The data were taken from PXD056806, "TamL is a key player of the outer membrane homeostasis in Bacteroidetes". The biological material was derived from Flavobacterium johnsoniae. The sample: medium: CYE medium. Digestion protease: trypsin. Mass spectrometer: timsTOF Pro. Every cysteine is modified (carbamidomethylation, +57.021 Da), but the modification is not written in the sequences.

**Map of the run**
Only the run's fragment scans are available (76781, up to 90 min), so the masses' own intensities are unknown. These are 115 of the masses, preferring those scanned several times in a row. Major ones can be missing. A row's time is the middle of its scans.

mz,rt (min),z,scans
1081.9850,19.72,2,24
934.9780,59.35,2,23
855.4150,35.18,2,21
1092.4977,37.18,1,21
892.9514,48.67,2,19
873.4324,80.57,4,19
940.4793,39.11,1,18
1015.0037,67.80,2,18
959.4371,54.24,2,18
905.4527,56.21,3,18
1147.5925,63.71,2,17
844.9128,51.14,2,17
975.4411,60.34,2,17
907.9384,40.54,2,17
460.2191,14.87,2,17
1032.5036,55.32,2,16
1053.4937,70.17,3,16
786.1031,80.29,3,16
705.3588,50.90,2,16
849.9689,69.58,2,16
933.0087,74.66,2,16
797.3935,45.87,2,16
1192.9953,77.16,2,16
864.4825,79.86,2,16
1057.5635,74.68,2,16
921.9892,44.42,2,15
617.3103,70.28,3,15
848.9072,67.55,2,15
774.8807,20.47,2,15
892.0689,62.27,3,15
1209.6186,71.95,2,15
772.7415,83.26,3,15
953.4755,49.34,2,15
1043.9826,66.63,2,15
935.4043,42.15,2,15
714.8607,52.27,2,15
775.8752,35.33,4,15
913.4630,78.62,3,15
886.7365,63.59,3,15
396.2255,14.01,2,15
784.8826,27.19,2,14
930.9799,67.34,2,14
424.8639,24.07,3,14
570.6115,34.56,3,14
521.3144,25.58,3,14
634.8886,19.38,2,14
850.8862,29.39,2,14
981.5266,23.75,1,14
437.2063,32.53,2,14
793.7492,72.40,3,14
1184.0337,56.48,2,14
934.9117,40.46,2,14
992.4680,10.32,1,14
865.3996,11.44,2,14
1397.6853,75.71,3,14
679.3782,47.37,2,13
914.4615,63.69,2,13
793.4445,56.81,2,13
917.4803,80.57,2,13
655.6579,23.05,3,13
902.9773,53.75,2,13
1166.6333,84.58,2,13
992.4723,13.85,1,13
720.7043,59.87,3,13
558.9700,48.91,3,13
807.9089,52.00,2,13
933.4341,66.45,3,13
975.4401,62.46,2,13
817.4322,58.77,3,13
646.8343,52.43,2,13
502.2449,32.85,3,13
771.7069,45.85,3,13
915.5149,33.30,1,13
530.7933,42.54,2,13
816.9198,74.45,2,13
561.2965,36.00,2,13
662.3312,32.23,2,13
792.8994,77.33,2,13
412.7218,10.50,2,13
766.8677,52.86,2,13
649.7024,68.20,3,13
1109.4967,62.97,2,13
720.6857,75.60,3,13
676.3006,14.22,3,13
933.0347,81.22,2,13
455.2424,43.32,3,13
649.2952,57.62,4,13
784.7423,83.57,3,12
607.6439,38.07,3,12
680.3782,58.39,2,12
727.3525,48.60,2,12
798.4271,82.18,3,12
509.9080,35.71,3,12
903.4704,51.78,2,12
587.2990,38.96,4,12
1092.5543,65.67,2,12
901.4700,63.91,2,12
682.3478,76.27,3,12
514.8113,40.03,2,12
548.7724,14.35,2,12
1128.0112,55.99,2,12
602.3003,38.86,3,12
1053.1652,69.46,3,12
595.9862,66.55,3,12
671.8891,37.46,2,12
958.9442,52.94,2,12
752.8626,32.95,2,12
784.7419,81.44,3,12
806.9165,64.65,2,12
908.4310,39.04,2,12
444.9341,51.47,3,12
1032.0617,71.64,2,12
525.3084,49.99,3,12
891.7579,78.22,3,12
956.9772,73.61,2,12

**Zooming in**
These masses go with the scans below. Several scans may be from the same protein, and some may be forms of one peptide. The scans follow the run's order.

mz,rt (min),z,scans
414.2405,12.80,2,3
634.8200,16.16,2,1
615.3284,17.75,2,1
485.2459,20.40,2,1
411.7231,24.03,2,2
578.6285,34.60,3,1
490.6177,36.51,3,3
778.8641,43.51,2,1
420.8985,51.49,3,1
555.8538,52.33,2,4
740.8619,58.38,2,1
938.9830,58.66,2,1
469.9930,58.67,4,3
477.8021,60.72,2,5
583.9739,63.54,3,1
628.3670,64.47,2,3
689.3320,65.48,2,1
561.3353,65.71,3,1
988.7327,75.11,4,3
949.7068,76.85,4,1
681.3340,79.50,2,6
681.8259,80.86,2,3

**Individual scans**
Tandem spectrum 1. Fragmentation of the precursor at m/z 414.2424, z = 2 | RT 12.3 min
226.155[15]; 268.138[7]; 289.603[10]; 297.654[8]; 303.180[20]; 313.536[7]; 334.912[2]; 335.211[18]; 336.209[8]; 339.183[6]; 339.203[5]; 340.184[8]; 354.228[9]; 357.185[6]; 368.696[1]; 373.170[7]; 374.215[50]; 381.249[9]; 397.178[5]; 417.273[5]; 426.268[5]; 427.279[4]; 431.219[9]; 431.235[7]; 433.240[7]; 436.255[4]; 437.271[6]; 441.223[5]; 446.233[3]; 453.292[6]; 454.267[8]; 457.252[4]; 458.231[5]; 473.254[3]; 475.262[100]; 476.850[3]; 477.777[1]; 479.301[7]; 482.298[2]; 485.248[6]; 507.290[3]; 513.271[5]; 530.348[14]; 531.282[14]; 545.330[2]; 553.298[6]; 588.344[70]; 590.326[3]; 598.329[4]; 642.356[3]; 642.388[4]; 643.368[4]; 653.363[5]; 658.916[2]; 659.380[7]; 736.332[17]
Assignments:
y3 +AGR 303.18
y4 +A 374.22
y5 +T 475.26
y6 +L 588.34
b4 454.27
b7 +AAG 653.36
y4-NH3 357.19
y5-H2O 457.25
y5-NH3 458.23
b3-H2O 335.21
b4-H2O 436.26
b5-H2O 507.29
Ranked matches:
* [Gln->pyro-Glu]-QKLTAAGR [99%]

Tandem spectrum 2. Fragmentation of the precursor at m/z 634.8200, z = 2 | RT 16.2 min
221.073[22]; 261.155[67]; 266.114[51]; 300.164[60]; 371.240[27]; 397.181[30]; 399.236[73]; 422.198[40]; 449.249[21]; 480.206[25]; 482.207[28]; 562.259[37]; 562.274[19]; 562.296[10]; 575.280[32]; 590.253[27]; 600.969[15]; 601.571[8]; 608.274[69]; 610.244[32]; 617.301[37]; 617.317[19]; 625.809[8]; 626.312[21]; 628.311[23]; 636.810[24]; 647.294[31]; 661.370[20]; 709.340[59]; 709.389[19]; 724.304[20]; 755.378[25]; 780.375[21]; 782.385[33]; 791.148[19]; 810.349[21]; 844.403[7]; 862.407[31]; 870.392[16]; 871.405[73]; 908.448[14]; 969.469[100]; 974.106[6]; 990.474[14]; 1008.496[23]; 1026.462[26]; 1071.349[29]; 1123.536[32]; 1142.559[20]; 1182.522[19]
Assignments:
y2 +NK 261.16
y5 +SME 608.27
y7 +YV 870.39
y8 +V 969.47
b3 +NGK 300.16
b4 +V 399.24
b5 +Y 562.30
b6 +V 661.37
b9 +SME 1008.50
y5-H2O 590.25
b8-NH3 862.41
b9-H2O 990.47
a4 371.24
precursor-H2O^2+ 625.81
precursor-NH3^2+ 626.31
Ranked matches:
* NGKVYVSMENK [99%]

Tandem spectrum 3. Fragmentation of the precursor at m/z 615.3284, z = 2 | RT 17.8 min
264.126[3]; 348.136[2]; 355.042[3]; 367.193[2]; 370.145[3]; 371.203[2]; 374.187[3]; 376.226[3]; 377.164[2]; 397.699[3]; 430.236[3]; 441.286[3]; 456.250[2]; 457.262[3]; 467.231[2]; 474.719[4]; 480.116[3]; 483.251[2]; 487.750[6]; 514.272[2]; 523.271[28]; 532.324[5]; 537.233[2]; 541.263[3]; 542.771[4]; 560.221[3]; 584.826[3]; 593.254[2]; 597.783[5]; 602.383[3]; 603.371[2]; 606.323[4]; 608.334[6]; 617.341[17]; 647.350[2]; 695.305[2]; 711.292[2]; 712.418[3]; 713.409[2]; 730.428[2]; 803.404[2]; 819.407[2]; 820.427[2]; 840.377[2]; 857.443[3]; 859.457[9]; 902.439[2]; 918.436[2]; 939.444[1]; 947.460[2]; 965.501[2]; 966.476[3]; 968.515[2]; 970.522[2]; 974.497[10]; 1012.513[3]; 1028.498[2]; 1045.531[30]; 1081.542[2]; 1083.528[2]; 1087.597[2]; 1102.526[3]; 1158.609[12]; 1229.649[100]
Assignments:
y6 730.43
y7 +E 859.46
y7^2+ 430.24
y8 +D 974.50
y8^2+ 487.75
y9 +A 1045.53
y9^2+ 523.27
y10 +L 1158.61
b9 968.52
b10 +D 1083.53
y6-H2O 712.42
y9-NH3 1028.50
precursor-H2O^2+ 606.32
precursor 1229.65
Ranked matches:
* ALADEQARLDK [99%]

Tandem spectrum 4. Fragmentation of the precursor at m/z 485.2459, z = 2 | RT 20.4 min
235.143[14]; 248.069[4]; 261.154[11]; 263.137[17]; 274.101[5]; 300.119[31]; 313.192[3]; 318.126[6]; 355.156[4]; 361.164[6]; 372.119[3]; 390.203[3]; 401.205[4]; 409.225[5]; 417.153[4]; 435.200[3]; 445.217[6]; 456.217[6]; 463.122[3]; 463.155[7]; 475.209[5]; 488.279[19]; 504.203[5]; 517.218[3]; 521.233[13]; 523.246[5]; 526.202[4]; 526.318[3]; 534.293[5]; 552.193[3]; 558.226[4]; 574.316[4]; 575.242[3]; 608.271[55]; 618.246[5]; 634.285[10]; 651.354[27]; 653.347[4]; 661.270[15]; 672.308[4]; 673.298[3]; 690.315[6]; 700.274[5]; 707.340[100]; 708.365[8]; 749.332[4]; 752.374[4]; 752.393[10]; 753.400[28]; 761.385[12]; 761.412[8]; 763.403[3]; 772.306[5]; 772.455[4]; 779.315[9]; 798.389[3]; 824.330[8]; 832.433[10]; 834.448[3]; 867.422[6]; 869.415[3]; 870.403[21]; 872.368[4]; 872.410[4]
Compared with scan 2, this peptide measures about 299.15 Da lighter. The peaks in common include that scan's y2, y5 and y7.
Assignments:
y2 +NK 261.15
y3 +E 390.20
y4 +M 521.23
y5 +S 608.27
y6 +V 707.34
y7 +Y 870.40
b2 +VY 263.14
y4-NH3 504.20
y6-NH3 690.32
a2 235.14
Ranked matches:
* VYVSMENK [90%]

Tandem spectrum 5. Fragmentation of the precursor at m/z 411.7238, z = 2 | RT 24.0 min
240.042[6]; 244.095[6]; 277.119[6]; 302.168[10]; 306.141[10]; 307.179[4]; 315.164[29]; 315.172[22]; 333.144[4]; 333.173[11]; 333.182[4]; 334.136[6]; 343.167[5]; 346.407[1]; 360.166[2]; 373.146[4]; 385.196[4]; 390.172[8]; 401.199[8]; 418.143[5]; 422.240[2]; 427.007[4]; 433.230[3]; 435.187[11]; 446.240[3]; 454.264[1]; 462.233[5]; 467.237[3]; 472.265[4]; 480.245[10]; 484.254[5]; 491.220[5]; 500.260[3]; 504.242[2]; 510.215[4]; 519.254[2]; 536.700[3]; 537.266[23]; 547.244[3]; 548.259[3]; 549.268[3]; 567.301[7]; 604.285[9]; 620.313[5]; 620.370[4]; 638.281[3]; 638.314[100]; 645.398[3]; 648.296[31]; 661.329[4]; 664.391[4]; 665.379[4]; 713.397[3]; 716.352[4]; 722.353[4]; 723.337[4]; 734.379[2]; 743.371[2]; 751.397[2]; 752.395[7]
Assignments:
y3 +EGK 333.17
y4 +F 480.25
y5 +G 537.27
y6 +T 638.31
y7 +L 751.40
y3-H2O 315.16
y4-H2O 462.23
y5-H2O 519.25
internal-FE 277.12
internal-GFE 334.14
internal-TGFE 435.19
Ranked matches:
* ALTGFEGK [99%]

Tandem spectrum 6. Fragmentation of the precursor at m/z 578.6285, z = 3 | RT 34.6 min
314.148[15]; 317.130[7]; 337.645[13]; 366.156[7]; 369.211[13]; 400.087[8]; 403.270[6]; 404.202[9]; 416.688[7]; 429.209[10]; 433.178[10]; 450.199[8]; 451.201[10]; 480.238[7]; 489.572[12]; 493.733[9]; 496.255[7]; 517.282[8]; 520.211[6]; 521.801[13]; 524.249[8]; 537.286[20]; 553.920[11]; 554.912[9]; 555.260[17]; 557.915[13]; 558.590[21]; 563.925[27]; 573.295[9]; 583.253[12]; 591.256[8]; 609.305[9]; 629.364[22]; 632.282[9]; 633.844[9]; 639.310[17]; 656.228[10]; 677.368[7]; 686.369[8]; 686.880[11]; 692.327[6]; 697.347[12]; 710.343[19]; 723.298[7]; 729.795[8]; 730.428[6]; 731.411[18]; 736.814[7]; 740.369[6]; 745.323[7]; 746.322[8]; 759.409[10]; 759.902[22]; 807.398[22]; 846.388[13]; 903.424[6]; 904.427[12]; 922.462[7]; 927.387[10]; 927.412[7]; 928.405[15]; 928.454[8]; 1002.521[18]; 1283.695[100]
Assignments:
y4 403.27
y6 +PE 629.36
y10 1002.52
y11^2+ +A 537.29
y13 +PL 1283.70
y15^2+ +FS 759.41
y13-NH3^2+ 633.84
y14-NH3^2+ 677.37
b4-H2O 433.18
Ranked matches:
* SEFSPLASNATPEGKAK [90%]

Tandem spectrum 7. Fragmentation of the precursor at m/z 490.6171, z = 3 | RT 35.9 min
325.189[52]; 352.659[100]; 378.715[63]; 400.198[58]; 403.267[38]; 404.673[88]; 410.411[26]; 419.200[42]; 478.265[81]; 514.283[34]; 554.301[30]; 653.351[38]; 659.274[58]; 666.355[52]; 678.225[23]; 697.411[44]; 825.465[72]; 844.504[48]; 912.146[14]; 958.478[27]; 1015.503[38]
Assignments:
y4 403.27
y8 844.50
b3 +NRE 400.20
b6 +LLA 697.41
b7 +Q 825.47
y7-NH3^2+ 378.72
Ranked matches:
* NRELLAQLEAKGK [90%]

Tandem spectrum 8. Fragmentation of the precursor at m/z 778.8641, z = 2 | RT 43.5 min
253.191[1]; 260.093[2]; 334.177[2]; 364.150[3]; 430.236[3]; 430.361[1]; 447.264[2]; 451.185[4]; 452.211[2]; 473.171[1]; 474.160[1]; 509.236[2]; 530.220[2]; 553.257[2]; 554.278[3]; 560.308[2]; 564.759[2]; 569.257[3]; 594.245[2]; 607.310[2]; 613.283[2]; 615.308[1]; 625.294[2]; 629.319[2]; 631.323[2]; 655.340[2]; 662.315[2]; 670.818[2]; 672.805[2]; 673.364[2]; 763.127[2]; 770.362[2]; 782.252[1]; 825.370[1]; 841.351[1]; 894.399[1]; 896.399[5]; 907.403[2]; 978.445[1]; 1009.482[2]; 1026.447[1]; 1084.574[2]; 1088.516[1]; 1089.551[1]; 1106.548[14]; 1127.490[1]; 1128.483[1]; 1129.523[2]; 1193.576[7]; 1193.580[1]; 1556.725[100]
Relative to scan 6, this peptide measures about 177.15 Da lighter. Shifted by that mass, divided by the ion's charge: scan 6's y6 to 452.21 (y4 here), y10 to 825.37 (y8 here), y13 to 1106.55 (y11 here), y15^2+ to 670.82 (y13^2+ here).
Assignments:
y4 452.21
y5 +T 553.26
y8 +SNA 825.37
y9 +A 896.40
y10 +L 1009.48
y11 +P 1106.55
y12 +S 1193.58
y13^2+ +F 670.82
b3 +SEF 364.15
b4 +S 451.19
y11-H2O 1088.52
y13-NH3^2+ 662.32
b5-H2O 530.22
precursor-NH3^2+ 770.36
precursor 1556.73
Ranked matches:
* SEFSPLASNATPEGK, carrying a sodium ion in place of a proton (+21.982 Da) at an undetermined site [90%]

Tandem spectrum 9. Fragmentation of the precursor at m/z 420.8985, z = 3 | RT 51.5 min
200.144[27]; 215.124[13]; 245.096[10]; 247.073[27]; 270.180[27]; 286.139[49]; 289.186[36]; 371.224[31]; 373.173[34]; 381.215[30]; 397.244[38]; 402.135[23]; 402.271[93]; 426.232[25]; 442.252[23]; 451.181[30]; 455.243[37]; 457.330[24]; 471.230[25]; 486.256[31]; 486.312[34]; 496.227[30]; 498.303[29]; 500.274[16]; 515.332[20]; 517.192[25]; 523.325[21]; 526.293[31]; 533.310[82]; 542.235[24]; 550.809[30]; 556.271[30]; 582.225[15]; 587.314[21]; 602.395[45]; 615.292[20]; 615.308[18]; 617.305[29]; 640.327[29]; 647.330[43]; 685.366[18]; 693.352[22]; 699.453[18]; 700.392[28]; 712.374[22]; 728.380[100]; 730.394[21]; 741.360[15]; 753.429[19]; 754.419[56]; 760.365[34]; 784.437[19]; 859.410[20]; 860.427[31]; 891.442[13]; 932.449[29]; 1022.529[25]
Assignments:
y3 +AAK 289.19
y4 +I 402.27
y5 +M 533.31
b3 +LKE 371.22
b6 +LED 728.38
b7 +M 859.41
y7-NH3 760.37
Ranked matches:
* LKELEDMIAAK [90%]

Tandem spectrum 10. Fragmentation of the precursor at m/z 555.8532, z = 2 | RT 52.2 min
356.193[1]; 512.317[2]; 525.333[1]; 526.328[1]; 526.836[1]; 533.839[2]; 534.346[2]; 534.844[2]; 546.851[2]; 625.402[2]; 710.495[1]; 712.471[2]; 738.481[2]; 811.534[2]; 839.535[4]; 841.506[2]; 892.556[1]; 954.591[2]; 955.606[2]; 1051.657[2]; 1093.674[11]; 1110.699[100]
Assignments:
y6 712.47
y7 +E 841.51
y8 +I 954.59
b4 512.32
b5 +I 625.40
b6 +L 738.48
b7 +T 839.54
y3-NH3 356.19
a7 811.53
precursor-H2O^2+ 546.85
precursor 1110.70
Ranked matches:
* RIEIILTPR [90%]

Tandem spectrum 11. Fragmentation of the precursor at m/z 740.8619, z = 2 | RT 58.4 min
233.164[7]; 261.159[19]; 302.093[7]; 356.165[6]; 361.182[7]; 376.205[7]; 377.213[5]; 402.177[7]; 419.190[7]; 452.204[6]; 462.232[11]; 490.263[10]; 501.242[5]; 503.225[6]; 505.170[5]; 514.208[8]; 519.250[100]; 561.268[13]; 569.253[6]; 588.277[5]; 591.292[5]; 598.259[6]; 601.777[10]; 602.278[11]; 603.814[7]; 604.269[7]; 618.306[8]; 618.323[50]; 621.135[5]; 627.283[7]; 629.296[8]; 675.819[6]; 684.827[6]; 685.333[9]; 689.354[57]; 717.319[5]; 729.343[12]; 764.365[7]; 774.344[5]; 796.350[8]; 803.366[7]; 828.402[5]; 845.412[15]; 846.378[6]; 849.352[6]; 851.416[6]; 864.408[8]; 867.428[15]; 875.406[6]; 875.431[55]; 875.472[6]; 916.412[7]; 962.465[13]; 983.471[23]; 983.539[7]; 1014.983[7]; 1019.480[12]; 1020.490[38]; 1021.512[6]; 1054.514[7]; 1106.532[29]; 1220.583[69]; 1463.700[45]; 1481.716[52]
Assignments:
y3 +EGR 361.18
y6 +VGT 618.32
y7 +A 689.35
y8 +W 875.43
y11 +SGS 1106.53
y12 +N 1220.58
b2 +LF 261.16
b4 +NS 462.23
b5 +G 519.25
b9 962.47
b10 +G 1019.48
y12-H2O^2+ 601.78
y12-NH3^2+ 602.28
y13-NH3^2+ 675.82
b5-H2O 501.24
b6-H2O 588.28
b7-H2O 774.34
b8-NH3 846.38
a2 233.16
internal-GSWA 402.18
Ranked matches:
* LFNSGSWAVGTEGR [99%]

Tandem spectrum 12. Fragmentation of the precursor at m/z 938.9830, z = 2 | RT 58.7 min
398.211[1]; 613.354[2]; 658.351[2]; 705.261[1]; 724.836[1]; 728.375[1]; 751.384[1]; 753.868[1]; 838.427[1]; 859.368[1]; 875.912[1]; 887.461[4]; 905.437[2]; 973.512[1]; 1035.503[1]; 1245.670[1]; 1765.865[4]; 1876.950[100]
Assignments:
y8 905.44
y13^2+ 753.87
b5 613.35
b6 +D 728.38
precursor 1876.95
Ranked matches:
* LKELEDMIAAKEEAMR [90%]

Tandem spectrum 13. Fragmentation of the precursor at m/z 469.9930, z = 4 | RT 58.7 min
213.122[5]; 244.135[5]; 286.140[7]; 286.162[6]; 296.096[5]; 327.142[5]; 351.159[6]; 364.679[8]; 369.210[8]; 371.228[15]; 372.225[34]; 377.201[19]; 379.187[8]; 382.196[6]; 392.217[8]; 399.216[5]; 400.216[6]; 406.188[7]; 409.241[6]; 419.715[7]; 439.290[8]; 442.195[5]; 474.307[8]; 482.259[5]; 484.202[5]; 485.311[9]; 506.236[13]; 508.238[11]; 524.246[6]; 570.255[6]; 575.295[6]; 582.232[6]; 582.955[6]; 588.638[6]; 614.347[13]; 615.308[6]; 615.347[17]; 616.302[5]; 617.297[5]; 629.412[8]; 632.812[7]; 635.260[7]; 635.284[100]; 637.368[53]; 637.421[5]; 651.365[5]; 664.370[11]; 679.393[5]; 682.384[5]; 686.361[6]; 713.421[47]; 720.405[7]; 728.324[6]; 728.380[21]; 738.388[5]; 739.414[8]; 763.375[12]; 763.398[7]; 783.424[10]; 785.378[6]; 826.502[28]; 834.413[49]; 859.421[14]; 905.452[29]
Compared with scan 9, the neutral mass is about 616.27 Da heavier. The peaks in common include scan 9's b3, b6 and b7. Moved by the same mass: that scan's y3 to 905.45 (y8 here).
Assignments:
y3 +AMR 377.20
y4 +E 506.24
y5 +E 635.28
y6 +K 763.38
y6^2+ 382.20
y7 +A 834.41
y8 +A 905.45
y10^2+ +MI 575.30
y11^2+ +D 632.81
y15^3+ 588.64
b3 +LKE 371.23
b6 +LED 728.38
b7 +M 859.42
b12^2+ 686.36
internal-AAKE 400.22
Ranked matches:
* LKELEDMIAAKEEAMR [99%]
Probably co-isolated: ILVELPGAK [z=2] - y4 372.23, y5 485.31, y6 614.35, y7 713.42, y8 826.50

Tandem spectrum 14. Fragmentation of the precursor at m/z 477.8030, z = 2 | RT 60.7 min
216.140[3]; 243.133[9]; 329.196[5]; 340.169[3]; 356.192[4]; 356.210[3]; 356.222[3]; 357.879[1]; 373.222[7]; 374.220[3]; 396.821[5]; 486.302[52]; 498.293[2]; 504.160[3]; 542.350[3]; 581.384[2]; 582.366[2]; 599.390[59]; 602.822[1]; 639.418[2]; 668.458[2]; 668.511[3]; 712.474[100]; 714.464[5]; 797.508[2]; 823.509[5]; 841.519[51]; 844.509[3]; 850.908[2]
Compared with scan 10, this peptide measures about 156.10 Da lighter. The peaks in common include that scan's y6 and y7. Moved by the same mass: scan 10's b4 to 356.22 (b3 here).
Assignments:
y3 +TPR 373.22
y4 +L 486.30
y5 +I 599.39
y6 +I 712.47
y7 +E 841.52
b2 +IE 243.13
b3 +I 356.22
y3-NH3 356.19
y5-H2O 581.38
y5-NH3 582.37
y7-H2O 823.51
Ranked matches:
* IEIILTPR [99%]

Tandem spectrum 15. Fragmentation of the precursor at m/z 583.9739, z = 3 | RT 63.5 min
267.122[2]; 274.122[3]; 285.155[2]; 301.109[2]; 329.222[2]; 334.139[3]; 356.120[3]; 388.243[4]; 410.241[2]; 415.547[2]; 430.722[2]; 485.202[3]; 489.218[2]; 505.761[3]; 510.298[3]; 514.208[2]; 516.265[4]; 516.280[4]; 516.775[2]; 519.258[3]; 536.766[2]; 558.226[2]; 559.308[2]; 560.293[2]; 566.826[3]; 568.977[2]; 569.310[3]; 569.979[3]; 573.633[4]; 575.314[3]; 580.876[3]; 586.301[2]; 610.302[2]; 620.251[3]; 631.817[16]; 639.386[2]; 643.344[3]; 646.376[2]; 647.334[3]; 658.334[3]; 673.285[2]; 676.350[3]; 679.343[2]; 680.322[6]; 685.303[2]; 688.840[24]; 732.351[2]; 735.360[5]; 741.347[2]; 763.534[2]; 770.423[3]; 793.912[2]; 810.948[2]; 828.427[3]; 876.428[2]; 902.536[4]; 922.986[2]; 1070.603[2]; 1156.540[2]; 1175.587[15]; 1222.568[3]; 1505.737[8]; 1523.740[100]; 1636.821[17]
Assignments:
y3 +GRR 388.24
y9^2+ 516.28
y11 +GS 1175.59
y12^2+ +S 631.82
y13^2+ +N 688.84
y14 +F 1523.74
y15 +L 1636.82
b5 575.31
y6-NH3 658.33
y8-NH3 828.43
y13-NH3^2+ 680.32
y14-H2O 1505.74
internal-SW 274.12
Ranked matches:
* LLFNSGSWAVGTEGRR [90%]

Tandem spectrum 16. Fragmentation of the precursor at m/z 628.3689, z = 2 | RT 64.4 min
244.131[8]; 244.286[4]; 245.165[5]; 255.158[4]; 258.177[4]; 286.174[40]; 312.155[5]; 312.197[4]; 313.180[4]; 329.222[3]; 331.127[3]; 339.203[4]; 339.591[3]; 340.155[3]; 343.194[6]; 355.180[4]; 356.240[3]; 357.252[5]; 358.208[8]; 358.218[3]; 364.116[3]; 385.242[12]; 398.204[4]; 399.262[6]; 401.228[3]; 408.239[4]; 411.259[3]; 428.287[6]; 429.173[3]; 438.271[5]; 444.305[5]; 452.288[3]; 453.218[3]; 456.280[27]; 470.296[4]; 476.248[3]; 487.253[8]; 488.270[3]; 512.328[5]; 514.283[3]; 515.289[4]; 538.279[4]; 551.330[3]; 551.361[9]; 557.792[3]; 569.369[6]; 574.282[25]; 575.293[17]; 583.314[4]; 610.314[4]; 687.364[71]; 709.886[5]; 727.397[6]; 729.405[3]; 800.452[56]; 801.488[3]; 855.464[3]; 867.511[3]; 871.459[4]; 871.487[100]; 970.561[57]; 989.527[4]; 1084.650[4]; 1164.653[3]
Assignments:
y3 +NPK 358.21
y4 +E 487.25
y5 +S 574.28
y6 +L 687.36
y7 +I 800.45
y8 +A 871.49
y9 +V 970.56
b3 +TAI 286.17
b4 +V 385.24
b5 +A 456.28
b6 +I 569.37
b5-H2O 438.27
b6-H2O 551.36
a3 258.18
a4 357.25
a5 428.29
internal-SEN 331.13
Ranked matches:
* TAIVAILSENPK [99%]

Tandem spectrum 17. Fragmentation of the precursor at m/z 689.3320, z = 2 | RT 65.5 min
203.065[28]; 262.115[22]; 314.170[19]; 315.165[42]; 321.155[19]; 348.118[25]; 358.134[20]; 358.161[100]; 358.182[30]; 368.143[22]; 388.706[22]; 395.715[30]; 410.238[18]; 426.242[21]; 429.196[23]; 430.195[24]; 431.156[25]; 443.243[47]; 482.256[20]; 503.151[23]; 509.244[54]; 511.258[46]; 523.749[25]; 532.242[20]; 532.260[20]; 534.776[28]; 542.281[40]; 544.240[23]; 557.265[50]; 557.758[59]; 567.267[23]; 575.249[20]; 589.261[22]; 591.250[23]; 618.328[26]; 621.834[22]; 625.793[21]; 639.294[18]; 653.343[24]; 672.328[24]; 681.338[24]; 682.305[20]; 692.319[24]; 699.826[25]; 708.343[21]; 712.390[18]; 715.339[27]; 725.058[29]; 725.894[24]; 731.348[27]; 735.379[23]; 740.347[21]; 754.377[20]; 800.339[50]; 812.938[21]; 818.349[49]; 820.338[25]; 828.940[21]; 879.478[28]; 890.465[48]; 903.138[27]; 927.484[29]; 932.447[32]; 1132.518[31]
Assignments:
b3 +LDE 358.16
b5 +IA 542.28
b7 +EM[Oxidation] 818.35
b10 +LNS 1132.52
y3-H2O 315.17
y4-NH3 430.20
b7-H2O 800.34
Ranked matches:
* LDEIAEM[Oxidation]LNSIN [90%]

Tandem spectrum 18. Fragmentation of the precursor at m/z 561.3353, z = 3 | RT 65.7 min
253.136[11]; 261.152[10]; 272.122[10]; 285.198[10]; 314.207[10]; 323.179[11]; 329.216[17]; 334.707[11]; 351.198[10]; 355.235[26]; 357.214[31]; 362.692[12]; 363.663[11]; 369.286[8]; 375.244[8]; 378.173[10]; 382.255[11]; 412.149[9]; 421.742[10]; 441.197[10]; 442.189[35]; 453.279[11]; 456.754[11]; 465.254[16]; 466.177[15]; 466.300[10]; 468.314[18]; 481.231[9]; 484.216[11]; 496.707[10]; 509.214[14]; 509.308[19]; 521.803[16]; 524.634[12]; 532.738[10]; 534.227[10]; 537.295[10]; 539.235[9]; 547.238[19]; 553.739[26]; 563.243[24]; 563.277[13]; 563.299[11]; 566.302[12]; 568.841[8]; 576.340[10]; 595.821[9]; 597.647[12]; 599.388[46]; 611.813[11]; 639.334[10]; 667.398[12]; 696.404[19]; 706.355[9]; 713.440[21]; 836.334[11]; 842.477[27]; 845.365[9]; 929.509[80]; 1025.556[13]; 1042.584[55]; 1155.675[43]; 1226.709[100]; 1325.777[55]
Assignments:
y2 +NK 261.15
y5 +PKI 599.39
y6 +N 713.44
y7 +E 842.48
y7^2+ 421.74
y8 +S 929.51
y8^2+ 465.25
y9 +L 1042.58
y9^2+ 521.80
y10 +I 1155.68
y11 +A 1226.71
y12 +V 1325.78
b4 357.21
y6-NH3 696.40
y9-NH3 1025.56
b6-H2O 509.31
a4 329.22
internal-ILS 314.21
internal-AIVA 355.24
Ranked matches:
* ATAIVAILSENPKINK [99%]

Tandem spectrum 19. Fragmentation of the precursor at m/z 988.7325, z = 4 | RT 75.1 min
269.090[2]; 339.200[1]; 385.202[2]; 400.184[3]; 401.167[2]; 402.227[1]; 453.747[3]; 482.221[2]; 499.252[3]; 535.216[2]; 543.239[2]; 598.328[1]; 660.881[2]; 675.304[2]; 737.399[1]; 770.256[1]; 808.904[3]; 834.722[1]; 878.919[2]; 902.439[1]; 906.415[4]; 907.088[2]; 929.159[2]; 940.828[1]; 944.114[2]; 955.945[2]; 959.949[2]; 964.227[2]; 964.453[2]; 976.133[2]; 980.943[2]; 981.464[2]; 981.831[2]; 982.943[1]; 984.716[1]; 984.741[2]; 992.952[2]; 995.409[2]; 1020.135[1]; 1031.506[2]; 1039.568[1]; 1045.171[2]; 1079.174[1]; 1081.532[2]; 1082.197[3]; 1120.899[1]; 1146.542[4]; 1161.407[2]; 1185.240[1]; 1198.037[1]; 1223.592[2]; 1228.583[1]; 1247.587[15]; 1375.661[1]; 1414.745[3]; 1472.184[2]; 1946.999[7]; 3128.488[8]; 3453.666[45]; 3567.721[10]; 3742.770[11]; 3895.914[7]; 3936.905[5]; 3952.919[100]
Assignments:
y12 1414.75
y18 1947.00
y19^2+ +D 1031.51
y21^2+ +DD 1146.54
y27^3+ 981.46
y29 +SV 3128.49
y32 +PDL 3453.67
y33 +N 3567.72
b4 385.20
b5 +N 499.25
b5-NH3 482.22
internal-LGDN 400.18
Ranked matches:
* VLGDNPDLSVLIEGHTDDDPYAGSGPIANNWDLSTKR [60%]

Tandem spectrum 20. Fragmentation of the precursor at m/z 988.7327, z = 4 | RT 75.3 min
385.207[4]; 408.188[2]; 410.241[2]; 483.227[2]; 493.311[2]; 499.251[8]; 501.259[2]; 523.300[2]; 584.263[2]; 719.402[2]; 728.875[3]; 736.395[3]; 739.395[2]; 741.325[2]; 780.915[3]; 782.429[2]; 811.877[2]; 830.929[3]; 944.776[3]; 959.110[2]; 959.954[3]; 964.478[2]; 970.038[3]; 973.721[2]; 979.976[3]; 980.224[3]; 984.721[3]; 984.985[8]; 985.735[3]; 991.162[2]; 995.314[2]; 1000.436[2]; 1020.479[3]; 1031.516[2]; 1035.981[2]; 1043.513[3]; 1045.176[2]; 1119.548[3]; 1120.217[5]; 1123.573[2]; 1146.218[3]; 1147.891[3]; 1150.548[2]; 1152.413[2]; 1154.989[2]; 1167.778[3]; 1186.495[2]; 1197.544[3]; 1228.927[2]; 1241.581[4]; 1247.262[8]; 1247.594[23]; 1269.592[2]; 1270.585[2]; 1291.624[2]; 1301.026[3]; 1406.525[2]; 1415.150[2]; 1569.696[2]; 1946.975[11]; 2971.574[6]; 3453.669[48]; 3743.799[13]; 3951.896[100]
Assignments:
y6 719.40
y13^2+ 736.40
y18 1946.98
y19^2+ +D 1031.52
y26^2+ 1415.15
y29^3+ +SVL 1043.51
y31^3+ +DL 1119.55
y32 +P 3453.67
y35^3+ +GDN 1247.26
b4 385.21
b5 +N 499.25
b16^2+ 830.93
b23^2+ 1197.54
b25^2+ +SG 1269.59
y8-H2O^2+ 501.26
precursor 3951.90
y35^3+ 13C 1247.59
Ranked matches:
* VLGDNPDLSVLIEGHTDDDPYAGSGPIANNWDLSTKR [90%]

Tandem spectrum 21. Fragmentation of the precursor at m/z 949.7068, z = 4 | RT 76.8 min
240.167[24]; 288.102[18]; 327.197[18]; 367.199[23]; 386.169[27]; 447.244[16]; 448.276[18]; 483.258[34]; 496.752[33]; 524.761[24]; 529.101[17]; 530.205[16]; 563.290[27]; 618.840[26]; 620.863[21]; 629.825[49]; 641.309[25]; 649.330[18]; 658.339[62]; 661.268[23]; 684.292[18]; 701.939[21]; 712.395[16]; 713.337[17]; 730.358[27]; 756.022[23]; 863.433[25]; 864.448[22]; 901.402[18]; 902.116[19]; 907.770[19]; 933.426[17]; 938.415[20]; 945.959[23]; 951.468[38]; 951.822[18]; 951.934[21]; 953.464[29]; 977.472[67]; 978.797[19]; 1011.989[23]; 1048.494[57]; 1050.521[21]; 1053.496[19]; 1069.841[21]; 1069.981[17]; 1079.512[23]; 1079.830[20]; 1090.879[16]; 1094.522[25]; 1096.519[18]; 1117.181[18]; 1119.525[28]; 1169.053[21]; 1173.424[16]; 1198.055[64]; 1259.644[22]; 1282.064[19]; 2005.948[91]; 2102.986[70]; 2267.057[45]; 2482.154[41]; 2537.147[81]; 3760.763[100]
Assignments:
y4 448.28
y7 +NWD 863.43
y8 +N 977.47
y9 +A 1048.49
y9^2+ 524.76
y11^2+ +PI 629.83
y12^2+ +G 658.34
y14^2+ +GS 730.36
y18^2+ 953.46
b18^2+ 945.96
b19 +D 2005.95
b20 +P 2102.99
b22^2+ +YA 1169.05
y12-H2O^2+ 649.33
b4-H2O 367.20
internal-NNWD 530.21
Ranked matches:
* VLGDNPDLSVLIEGHTDDDPYAGSGPIANNWDLSTK [90%]

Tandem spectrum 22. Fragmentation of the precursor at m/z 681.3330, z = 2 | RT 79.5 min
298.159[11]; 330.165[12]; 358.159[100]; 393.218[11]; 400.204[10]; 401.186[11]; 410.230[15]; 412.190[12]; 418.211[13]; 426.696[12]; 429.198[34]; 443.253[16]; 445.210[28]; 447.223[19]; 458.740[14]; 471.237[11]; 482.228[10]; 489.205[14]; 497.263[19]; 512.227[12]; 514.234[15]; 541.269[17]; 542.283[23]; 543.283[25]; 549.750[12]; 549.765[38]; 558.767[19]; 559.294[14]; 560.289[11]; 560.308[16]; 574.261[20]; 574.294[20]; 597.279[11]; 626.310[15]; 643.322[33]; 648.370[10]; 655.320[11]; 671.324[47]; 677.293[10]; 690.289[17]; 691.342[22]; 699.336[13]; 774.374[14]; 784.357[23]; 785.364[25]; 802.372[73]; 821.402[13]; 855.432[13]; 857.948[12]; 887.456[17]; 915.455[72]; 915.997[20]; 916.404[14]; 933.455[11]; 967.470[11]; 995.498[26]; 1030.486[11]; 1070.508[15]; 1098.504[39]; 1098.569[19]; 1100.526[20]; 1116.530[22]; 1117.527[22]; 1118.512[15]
Relative to scan 17, the neutral mass is about 16.00 Da lighter. Recurring here: that scan's b3 and b5. Shifted by that mass: that scan's b10 to 1116.53.
Assignments:
y4 447.22
y5 +L 560.31
y6 +M 691.34
b3 +LDE 358.16
b4 +I 471.24
b5 +A 542.28
b6 +E 671.32
b7 +M 802.37
b8 +L 915.46
b10 +NS 1116.53
y5-NH3 543.28
b7-H2O 784.36
b10-H2O 1098.50
a3 330.17
a4 443.25
a7 774.37
a8 887.46
internal-DEIA 429.20
internal-IAEM 445.21
b10 13C 1117.53
Ranked matches:
* LDEIAEMLNSIN [99%]

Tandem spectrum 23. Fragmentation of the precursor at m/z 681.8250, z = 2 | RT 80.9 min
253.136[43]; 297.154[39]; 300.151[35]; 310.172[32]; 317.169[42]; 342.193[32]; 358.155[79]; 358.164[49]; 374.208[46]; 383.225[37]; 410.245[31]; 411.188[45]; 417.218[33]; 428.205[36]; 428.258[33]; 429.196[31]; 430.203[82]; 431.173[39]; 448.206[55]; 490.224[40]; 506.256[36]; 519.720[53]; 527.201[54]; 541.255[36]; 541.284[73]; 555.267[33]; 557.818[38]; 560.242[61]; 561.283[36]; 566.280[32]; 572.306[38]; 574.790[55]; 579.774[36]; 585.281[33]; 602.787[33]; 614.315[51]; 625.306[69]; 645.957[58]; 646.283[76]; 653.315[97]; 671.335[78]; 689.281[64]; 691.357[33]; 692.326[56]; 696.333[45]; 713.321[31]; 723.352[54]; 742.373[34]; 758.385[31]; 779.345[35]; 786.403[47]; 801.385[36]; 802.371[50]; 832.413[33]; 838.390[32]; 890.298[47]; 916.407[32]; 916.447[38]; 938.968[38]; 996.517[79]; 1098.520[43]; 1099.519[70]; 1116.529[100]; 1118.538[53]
Relative to scan 22, this peptide measures about 0.98 Da heavier. Recurring here: that scan's b3, b6, b7 and b10. Shifted by that mass: scan 22's y4 to 448.21, y5 to 561.28, y6 to 692.33.
Assignments:
y4 448.21
y5 +L 561.28
y6 +M 692.33
b3 +LDE 358.16
b6 +IAE 671.34
b7 +M 802.37
b10 +LNS 1116.53
y4-NH3 431.17
b6-H2O 653.32
b10-H2O 1098.52
b10-NH3 1099.52
Ranked matches:
* LDEIAEMLNSIN[Deamidated] [65%]

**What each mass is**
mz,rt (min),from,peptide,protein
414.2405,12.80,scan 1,[Gln->pyro-Glu]-QKLTAAGR,Chemotaxis protein MotB (A0A1M6PAU9)
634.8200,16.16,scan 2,NGKVYVSMENK,Chemotaxis protein MotB (A0A1M6PAU9)
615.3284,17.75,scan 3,ALADEQARLDK,Chemotaxis protein MotB (A0A1M6PAU9)
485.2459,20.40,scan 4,VYVSMENK,Chemotaxis protein MotB (A0A1M6PAU9)
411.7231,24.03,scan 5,ALTGFEGK,Chemotaxis protein MotB (A0A1M6PAU9)
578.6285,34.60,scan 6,SEFSPLASNATPEGKAK,Chemotaxis protein MotB (A0A1M6PAU9)
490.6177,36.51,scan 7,NRELLAQLEAKGK,Chemotaxis protein MotB (A0A1M6PAU9)
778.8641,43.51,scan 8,"SEFSPLASNATPEGK plus a sodium ion in place of a proton (+21.982 Da), site not determined",Chemotaxis protein MotB (A0A1M6PAU9)
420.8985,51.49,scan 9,LKELEDMIAAK,Chemotaxis protein MotB (A0A1M6PAU9)
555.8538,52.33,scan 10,RIEIILTPR,Chemotaxis protein MotB (A0A1M6PAU9)
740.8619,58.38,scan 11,LFNSGSWAVGTEGR,Chemotaxis protein MotB (A0A1M6PAU9)
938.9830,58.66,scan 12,LKELEDMIAAKEEAMR,Chemotaxis protein MotB (A0A1M6PAU9)
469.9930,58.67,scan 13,LKELEDMIAAKEEAMR,Chemotaxis protein MotB (A0A1M6PAU9)
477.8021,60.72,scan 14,IEIILTPR,Chemotaxis protein MotB (A0A1M6PAU9)
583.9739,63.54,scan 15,LLFNSGSWAVGTEGRR,Chemotaxis protein MotB (A0A1M6PAU9)
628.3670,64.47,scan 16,TAIVAILSENPK,Chemotaxis protein MotB (A0A1M6PAU9)
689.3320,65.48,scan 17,LDEIAEM[Oxidation]LNSIN,Chemotaxis protein MotB (A0A1M6PAU9)
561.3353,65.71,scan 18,ATAIVAILSENPKINK,Chemotaxis protein MotB (A0A1M6PAU9)
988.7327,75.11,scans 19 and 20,VLGDNPDLSVLIEGHTDDDPYAGSGPIANNWDLSTKR,Chemotaxis protein MotB (A0A1M6PAU9)
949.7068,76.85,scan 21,VLGDNPDLSVLIEGHTDDDPYAGSGPIANNWDLSTK,Chemotaxis protein MotB (A0A1M6PAU9)
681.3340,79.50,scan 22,LDEIAEMLNSIN,Chemotaxis protein MotB (A0A1M6PAU9)
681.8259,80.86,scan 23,LDEIAEMLNSIN[Deamidated] (uncertain),"Chemotaxis protein MotB (A0A1M6PAU9), if the peptide is right"

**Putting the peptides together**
- Scans 1, 2, 3, 4, 5, 6, 7, 8, 9, 10, 11, 12, 13, 14, 15, 16, 17, 18, 20, 21 and 22: 19 peptides of Chemotaxis protein MotB (SAMN05444388_10823, A0A1M6PAU9). These scans cover residues 113-136, 141-156, 165-172, 180-206, 214-291 and 294-314 of its 314 residues. Scans 19 and 23 may belong here too.